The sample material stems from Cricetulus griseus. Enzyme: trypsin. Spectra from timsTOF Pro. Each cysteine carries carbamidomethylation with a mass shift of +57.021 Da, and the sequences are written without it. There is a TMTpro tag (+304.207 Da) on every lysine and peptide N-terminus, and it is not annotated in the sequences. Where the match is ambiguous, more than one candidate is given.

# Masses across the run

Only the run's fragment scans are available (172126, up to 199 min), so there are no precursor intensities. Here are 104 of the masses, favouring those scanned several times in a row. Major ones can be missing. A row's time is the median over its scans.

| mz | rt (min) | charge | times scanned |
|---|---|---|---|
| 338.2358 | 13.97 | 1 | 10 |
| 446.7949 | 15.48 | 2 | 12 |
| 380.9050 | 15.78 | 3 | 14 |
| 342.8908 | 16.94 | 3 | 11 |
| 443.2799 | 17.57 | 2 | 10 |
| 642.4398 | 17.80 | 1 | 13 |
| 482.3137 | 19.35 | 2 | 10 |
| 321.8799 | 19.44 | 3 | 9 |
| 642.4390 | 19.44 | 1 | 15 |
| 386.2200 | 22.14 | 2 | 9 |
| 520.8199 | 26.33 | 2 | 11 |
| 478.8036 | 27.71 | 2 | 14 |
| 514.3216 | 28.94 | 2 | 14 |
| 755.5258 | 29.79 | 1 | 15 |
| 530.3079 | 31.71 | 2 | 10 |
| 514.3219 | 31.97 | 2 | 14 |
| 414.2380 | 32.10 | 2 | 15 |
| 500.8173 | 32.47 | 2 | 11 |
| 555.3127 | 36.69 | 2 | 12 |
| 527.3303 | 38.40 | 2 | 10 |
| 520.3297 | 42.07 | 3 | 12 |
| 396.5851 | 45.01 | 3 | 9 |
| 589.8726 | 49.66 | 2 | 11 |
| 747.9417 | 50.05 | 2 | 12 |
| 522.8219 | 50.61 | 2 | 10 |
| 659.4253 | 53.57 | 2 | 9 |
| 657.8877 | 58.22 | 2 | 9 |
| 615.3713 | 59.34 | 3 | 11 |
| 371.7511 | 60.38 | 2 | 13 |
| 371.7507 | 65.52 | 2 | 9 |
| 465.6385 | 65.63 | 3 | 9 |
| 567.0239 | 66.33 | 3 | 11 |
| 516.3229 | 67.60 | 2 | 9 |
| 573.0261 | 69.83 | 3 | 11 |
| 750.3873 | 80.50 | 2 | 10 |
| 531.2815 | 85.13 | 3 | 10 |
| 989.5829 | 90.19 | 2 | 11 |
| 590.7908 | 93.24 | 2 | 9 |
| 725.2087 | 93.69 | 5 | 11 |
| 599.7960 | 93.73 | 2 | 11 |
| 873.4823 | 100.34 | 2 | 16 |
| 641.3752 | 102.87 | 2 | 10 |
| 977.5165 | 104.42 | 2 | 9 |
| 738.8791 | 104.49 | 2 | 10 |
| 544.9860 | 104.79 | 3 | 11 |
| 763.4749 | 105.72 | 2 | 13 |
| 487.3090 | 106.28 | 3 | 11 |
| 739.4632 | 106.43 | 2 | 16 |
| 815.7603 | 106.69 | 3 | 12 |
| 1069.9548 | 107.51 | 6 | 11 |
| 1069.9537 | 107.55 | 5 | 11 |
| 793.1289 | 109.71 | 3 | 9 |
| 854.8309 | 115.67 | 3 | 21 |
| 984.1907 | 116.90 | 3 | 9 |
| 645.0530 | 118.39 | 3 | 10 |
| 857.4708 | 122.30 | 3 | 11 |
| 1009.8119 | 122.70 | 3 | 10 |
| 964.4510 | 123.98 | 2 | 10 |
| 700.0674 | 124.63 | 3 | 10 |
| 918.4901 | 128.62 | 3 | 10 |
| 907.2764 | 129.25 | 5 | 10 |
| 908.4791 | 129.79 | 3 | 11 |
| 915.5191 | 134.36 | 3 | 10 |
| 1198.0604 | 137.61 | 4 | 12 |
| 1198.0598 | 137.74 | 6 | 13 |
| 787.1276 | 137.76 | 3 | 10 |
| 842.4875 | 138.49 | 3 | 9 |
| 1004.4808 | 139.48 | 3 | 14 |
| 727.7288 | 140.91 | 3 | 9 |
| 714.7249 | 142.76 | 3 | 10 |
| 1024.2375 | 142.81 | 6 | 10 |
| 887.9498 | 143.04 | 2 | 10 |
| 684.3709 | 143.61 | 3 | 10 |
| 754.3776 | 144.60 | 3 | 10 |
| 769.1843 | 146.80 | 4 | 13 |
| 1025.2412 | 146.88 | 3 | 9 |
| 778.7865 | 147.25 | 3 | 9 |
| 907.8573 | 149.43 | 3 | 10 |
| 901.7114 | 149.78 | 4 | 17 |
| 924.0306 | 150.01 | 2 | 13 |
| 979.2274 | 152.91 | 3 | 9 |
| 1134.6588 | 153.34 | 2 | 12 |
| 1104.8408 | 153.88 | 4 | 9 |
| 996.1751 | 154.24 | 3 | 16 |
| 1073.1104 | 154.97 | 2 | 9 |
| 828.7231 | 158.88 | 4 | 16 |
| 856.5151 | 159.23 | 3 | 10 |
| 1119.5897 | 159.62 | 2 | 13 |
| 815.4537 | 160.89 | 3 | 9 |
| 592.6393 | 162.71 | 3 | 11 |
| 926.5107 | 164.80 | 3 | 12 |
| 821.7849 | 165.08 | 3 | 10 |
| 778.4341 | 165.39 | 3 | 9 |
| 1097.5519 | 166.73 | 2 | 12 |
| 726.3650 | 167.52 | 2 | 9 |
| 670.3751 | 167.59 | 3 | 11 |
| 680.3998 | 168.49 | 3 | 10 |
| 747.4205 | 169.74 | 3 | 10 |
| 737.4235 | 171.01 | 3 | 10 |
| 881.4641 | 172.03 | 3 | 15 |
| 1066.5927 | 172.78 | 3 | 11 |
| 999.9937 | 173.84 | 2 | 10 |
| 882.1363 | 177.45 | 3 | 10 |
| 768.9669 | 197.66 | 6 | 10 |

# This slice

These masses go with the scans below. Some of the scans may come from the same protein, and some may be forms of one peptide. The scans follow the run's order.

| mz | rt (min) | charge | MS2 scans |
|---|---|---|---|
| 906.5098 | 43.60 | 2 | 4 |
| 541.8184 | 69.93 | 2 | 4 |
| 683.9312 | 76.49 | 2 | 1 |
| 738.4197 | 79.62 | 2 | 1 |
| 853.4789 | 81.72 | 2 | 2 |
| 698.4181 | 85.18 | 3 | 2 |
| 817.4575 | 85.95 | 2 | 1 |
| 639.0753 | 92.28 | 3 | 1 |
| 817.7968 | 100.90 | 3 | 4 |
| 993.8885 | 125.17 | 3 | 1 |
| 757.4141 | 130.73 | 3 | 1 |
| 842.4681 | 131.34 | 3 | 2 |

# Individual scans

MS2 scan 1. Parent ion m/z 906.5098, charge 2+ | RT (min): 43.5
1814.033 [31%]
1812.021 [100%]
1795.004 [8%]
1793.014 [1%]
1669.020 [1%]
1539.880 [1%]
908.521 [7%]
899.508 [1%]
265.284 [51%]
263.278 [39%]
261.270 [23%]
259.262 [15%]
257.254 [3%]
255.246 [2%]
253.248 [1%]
Best hit: no reliable match

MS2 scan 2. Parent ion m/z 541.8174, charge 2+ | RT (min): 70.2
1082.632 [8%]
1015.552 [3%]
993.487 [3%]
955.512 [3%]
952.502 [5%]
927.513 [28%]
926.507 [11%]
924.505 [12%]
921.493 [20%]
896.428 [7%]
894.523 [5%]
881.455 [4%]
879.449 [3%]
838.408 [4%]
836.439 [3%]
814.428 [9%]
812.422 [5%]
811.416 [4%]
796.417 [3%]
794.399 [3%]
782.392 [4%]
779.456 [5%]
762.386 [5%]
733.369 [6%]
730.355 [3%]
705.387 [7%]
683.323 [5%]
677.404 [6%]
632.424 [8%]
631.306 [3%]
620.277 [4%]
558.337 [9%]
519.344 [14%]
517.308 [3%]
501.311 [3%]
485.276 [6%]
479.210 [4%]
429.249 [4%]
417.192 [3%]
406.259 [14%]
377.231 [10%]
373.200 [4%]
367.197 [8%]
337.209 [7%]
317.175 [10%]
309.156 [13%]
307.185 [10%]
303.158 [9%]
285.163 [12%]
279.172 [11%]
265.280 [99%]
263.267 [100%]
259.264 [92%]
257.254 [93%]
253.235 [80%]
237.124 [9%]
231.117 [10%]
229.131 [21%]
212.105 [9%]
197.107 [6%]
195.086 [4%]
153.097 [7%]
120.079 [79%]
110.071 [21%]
Best hit: unidentified

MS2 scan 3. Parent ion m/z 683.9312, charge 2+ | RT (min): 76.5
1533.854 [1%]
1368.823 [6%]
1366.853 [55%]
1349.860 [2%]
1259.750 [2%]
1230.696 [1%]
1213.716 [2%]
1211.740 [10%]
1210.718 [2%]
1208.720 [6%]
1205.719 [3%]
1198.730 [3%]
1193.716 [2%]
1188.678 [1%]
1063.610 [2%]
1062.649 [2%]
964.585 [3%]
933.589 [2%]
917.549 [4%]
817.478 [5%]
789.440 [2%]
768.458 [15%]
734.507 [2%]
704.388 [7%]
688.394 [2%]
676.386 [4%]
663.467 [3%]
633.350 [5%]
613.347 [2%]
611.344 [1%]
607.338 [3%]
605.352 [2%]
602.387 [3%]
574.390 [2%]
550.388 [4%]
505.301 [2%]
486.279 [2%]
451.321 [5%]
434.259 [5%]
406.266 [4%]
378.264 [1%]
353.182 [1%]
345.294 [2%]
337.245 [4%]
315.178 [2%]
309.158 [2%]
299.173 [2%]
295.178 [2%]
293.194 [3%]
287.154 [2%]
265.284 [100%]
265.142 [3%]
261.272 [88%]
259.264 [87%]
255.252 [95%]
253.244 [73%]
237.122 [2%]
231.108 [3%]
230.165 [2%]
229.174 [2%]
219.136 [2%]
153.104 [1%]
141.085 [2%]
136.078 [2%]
Best hit: EAQALVK
Probability correct: 90%
Lower-ranked matches: nothing close
Source protein: BAG family molecular chaperone regulator 5 (Bag5, A0A9J7G020)
Interpreted peaks:
ion	m/z
a1	406.266
b1	434.259
y1	451.321
b2	505.301
y2	550.388
a3	605.352
b3	633.350
y3	663.467
b4	704.388
y4	734.507
b5	817.478
y6	933.589
precursor	1366.853

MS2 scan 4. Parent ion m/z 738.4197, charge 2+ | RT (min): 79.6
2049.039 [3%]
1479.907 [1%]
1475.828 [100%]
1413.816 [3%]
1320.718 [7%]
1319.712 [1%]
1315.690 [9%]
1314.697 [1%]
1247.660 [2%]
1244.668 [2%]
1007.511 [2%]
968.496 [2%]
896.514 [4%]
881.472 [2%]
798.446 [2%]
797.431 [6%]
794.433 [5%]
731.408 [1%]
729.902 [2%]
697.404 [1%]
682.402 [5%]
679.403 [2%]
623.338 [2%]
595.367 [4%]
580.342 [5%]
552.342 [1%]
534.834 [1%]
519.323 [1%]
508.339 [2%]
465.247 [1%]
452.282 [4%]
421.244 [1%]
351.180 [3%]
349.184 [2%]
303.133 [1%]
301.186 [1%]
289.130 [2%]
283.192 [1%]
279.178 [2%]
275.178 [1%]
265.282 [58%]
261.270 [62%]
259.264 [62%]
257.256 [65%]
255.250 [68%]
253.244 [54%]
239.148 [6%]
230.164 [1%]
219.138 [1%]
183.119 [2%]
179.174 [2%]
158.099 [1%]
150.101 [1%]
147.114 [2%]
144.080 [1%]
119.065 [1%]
Best hit: FQVDSSGK
Probability correct: 90%
Lower-ranked matches: nothing close
Source protein: MYG1 exonuclease isoform X1 (Myg1, G3HV49)
Interpreted peaks:
ion	m/z
b1	452.282
y2	508.339
a2	552.342
b2	580.342
y3	595.367
b3	679.403
y4	682.402
precursor-NH3++	729.902
b4	794.433
y5	797.431
b5	881.472
y6	896.514
b6	968.496
b7-H2O	1007.511
precursor	1475.828

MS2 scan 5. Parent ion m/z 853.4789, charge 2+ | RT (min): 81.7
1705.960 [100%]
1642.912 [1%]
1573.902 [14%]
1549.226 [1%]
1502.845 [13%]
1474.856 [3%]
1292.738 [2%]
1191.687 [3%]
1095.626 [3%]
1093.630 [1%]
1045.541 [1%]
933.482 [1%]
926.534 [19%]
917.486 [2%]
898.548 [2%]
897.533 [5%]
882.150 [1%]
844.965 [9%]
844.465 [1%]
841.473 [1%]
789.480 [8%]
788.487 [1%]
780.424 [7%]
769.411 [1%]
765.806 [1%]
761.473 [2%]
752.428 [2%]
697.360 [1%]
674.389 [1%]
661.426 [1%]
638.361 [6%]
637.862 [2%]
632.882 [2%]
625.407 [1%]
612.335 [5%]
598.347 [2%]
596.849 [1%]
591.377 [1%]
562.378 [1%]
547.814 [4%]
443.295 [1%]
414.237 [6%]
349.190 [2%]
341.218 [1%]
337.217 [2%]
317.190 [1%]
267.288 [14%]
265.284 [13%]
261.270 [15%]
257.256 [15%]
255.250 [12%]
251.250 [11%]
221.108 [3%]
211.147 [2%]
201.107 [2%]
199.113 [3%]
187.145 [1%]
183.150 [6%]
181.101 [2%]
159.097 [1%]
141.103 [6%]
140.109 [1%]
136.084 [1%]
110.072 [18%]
Best hit: ATLAQHPAPTPLAN
Probability correct: 99%
Lower-ranked matches: nothing close
Source protein: MYG1 exonuclease isoform X1 (Myg1, G3HV49)
Interpreted peaks:
ion	m/z
H immonium	110.072
y4	414.237
b8++	547.814
a3	562.378
y6	612.335
b10-H2O++	637.862
b10-NH3++	638.361
b4	661.426
y8	780.424
b5	789.480
precursor-H2O++	844.465
precursor-NH3++	844.965
a6	898.548
y9	917.486
b6	926.534
y10	1045.541
b9	1191.687
b10	1292.738
b12	1502.845
b13	1573.902
precursor	1705.960

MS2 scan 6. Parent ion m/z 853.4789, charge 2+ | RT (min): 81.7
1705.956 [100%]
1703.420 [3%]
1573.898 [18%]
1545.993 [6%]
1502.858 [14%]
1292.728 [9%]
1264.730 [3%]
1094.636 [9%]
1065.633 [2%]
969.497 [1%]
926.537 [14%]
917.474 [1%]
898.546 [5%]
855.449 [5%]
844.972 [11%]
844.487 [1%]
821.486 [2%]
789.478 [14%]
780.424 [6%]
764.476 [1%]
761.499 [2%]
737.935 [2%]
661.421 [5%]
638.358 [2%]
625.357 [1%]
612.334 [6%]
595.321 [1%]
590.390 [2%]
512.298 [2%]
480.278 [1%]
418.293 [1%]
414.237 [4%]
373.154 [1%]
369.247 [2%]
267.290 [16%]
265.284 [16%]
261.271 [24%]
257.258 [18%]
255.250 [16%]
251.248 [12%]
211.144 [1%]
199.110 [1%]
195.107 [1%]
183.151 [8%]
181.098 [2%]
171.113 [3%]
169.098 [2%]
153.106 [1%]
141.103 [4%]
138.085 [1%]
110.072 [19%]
The same precursor as scan 5 and at about the same time. Shared peaks include that scan's b6, b10, b12, b13, y4, y6, y8 and y9.
Best hit: ATLAQHPAPTPLAN
Probability correct: 99%
Lower-ranked matches: nothing close
Source protein: MYG1 exonuclease isoform X1 (Myg1, G3HV49)
Interpreted peaks:
ion	m/z
H immonium	110.072
y4	414.237
internal-PTPLA	480.278
b7++	512.298
y6	612.334
b10-NH3++	638.358
b4	661.421
y8	780.424
b5	789.478
precursor-NH3++	844.972
a6	898.546
y9	917.474
b6	926.537
b8	1094.636
a10	1264.730
b10	1292.728
b12	1502.858
b13	1573.898
precursor	1705.956

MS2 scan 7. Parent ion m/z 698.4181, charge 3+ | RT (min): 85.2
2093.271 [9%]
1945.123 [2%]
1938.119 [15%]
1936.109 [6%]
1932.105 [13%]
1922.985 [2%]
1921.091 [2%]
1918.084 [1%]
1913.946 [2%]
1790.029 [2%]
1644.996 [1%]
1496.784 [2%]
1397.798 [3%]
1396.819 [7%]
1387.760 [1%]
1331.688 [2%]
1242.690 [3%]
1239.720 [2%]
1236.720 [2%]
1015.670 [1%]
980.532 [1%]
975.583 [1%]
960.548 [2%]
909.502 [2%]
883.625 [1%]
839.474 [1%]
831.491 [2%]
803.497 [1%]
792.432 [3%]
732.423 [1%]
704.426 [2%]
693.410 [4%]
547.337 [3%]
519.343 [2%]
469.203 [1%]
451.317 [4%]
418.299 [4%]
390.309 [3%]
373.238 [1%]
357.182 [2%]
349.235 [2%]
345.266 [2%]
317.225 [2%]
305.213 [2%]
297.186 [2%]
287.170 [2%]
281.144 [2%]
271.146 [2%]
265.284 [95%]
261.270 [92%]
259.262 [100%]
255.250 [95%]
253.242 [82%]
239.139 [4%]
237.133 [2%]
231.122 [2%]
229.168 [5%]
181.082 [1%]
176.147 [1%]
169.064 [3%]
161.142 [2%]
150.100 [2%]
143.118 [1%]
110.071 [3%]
Best hit: LEGQVESYKK
Probability correct: 90%
Lower-ranked matches: nothing close
Source protein: Protein Hook homolog 3 (A0A8C2LUY1)
Interpreted peaks:
ion	m/z
tag ion	305.213
a1	390.309
b1	418.299
y1	451.317
a2	519.343
b2	547.337
a4	704.426
b4	732.423
a5	803.497
b5	831.491
y2	883.625

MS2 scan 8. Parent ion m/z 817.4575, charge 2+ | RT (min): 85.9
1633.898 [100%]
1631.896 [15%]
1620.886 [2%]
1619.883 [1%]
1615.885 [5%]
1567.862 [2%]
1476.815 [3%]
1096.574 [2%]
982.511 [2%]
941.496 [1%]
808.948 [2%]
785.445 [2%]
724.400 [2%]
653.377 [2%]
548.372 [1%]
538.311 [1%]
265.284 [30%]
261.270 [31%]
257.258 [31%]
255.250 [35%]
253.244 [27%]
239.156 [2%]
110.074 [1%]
Best hit: SFLGNSADSK
Probability correct: 90%
Lower-ranked matches: nothing close
Source protein: N-acetylglucosamine-1-phosphotransferase subunits alpha/beta (Gnptab, A0A8C2MUK7)
Interpreted peaks:
ion	m/z
y3	653.377
precursor-NH3++	808.948
y7	982.511
b8	1096.574
precursor	1633.898

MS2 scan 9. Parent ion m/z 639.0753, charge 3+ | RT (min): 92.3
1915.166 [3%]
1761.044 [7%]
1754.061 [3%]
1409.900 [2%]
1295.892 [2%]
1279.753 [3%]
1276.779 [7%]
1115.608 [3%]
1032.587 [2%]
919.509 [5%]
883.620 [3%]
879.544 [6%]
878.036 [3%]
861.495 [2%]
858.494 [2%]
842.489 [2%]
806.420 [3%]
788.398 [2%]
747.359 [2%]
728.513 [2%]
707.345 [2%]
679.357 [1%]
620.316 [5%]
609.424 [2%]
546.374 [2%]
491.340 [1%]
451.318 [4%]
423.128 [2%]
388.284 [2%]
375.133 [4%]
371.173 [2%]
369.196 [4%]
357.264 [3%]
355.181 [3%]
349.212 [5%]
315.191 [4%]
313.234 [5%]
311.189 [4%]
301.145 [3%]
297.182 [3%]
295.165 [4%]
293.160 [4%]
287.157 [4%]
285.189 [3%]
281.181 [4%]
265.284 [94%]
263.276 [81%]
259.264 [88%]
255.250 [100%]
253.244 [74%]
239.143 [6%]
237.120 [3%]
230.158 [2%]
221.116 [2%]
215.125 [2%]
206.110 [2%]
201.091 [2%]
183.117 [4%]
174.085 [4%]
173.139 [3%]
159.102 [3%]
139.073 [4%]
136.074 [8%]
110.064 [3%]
Best hit: AEDSVLLKK
Probability correct: 90%
Lower-ranked matches: nothing close
Source protein: Protein Hook homolog 3 (A0A8C2LUY1)
Interpreted peaks:
ion	m/z
y1	451.318
b3	620.316
a4	679.357
b4	707.345
b5-H2O	788.398
b5	806.420
y2	883.620
b6	919.509
b7	1032.587
y6	1295.892

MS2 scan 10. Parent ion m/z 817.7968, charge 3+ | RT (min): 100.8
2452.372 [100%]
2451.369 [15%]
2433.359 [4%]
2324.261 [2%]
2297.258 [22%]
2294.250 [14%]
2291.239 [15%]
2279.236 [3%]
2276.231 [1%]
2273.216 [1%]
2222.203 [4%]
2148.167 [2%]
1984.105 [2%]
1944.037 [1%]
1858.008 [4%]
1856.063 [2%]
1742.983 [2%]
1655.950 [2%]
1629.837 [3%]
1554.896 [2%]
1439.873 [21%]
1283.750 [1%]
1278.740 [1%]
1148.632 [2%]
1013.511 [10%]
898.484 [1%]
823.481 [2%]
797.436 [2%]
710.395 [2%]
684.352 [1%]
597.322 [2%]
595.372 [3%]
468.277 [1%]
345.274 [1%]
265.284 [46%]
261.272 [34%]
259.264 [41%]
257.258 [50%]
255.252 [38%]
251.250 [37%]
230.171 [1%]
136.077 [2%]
Best hit: unidentified
A peptide near this m/z would explain some peaks: YESLTDPSKLDSGK, 3+, precursor 818.13. Ions: y3 595.372, b2 597.322, b3 684.352, b4 797.436, y5 823.481, b5 898.484, b6 1013.511, y8 1439.873, y9 1554.896, y10 1655.950, b10 1742.983, y12 1856.063, b11 1858.008

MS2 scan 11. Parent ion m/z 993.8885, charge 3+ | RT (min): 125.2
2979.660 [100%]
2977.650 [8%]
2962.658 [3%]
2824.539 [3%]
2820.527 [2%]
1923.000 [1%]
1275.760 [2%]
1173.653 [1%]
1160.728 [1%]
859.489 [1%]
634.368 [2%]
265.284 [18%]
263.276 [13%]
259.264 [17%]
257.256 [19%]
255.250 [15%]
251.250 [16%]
Best hit: SIEPQVVGFSGLADDKNYK
Probability correct: 60%
Lower-ranked matches: nothing close
Source protein: BAG family molecular chaperone regulator 5 (Bag5, A0A9J7G020), if the peptide is right
Interpreted peaks:
ion	m/z
b3	634.368
b5	859.489
y4	1160.728
y16++	1173.653
y5	1275.760
precursor	2979.660

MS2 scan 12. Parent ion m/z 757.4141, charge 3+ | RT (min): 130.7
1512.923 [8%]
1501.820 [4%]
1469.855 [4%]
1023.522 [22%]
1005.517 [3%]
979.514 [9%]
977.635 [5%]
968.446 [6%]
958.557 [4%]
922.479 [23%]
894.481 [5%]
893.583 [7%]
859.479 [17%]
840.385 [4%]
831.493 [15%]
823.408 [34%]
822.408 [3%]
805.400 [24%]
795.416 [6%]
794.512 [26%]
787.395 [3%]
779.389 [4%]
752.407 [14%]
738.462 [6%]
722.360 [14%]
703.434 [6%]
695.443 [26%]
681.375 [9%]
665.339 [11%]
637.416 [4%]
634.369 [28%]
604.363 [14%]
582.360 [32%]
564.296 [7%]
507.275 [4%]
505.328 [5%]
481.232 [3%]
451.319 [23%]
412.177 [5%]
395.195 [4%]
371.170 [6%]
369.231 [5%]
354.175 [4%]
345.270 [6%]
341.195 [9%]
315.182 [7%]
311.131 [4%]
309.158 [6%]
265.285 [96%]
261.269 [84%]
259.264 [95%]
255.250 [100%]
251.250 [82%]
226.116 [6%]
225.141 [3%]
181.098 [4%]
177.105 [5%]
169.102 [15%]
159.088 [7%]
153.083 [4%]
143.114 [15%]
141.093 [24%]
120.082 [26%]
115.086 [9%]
Best hit: SIEPQVVGFSGLADDK
Probability correct: 90%
Lower-ranked matches: nothing close
Source protein: BAG family molecular chaperone regulator 5 (Bag5, A0A9J7G020)
Interpreted peaks:
ion	m/z
F immonium	120.082
y3++	341.195
y1	451.319
b2	505.328
b3	634.369
y3	681.375
y4	752.407
b5	859.479
b6	958.557
b12-NH3	1501.820

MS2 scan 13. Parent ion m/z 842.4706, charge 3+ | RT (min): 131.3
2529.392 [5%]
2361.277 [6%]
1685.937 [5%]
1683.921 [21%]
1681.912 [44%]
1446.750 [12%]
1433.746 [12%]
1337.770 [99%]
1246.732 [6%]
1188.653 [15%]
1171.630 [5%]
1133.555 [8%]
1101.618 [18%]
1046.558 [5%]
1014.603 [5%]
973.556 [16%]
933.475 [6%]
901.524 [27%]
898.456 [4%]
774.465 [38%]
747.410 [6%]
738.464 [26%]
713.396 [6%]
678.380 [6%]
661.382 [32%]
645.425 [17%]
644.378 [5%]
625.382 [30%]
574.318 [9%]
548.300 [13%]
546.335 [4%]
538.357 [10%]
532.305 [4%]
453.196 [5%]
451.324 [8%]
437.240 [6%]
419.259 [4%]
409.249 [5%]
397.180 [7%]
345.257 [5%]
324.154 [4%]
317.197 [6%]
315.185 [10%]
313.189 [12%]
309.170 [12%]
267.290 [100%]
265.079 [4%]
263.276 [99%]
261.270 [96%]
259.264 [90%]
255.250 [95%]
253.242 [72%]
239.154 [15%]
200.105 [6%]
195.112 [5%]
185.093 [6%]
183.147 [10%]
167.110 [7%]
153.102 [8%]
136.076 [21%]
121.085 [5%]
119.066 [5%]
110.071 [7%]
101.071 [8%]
Best hit: NELLQAQSPPELYLSSK
Probability correct: 99%
Lower-ranked matches: nothing close
Source protein: BAG family molecular chaperone regulator 5 (Bag5, A0A9J7G020)
Interpreted peaks:
ion	m/z
Q immonium	101.071
Y immonium	136.076
internal-PPE	324.154
b1	419.259
internal-PPEL	437.240
y1	451.324
y2	538.357
b2	548.300
y3	625.382
b3	661.382
y4	738.464
b4	774.465
y5	901.524
b6	973.556
y6	1014.603
b7	1101.618
b8-NH3	1171.630
b8	1188.653
y9	1337.770

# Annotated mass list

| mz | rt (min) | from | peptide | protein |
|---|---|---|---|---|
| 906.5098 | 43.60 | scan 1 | no label | - |
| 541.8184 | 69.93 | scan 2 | no label | - |
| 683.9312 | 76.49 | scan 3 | EAQALVK | Bag5 |
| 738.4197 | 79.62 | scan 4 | FQVDSSGK | Myg1 |
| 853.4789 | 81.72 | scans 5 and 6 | ATLAQHPAPTPLAN | Myg1 |
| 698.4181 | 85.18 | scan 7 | LEGQVESYKK | Protein Hook homolog 3 (A0A8C2LUY1) |
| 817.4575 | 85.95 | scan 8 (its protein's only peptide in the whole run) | SFLGNSADSK | Gnptab (rests on one peptide) |
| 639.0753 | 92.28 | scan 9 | AEDSVLLKK | Protein Hook homolog 3 (A0A8C2LUY1) |
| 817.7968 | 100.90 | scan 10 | no label | - |
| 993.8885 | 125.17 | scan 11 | SIEPQVVGFSGLADDKNYK (uncertain) | Bag5, if the peptide is right |
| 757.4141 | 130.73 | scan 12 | SIEPQVVGFSGLADDK | Bag5 |
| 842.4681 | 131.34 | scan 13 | NELLQAQSPPELYLSSK | Bag5 |

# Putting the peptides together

- Scans 3, 12 and 13: 3 peptides of BAG family molecular chaperone regulator 5 (Bag5, A0A9J7G020). These scans cover residues 35-50, 113-119 and 304-320 of its 460 residues. Scan 11 may belong here too.
- Scans 4, 5 and 6: 2 peptides of MYG1 exonuclease isoform X1 (Myg1, G3HV49). These scans cover residues 254-261 and 364-377 of its 381 residues.
- Scans 7 and 9: 2 peptides of Protein Hook homolog 3 (A0A8C2LUY1). These scans cover residues 316-325 and 538-546 of its 740 residues.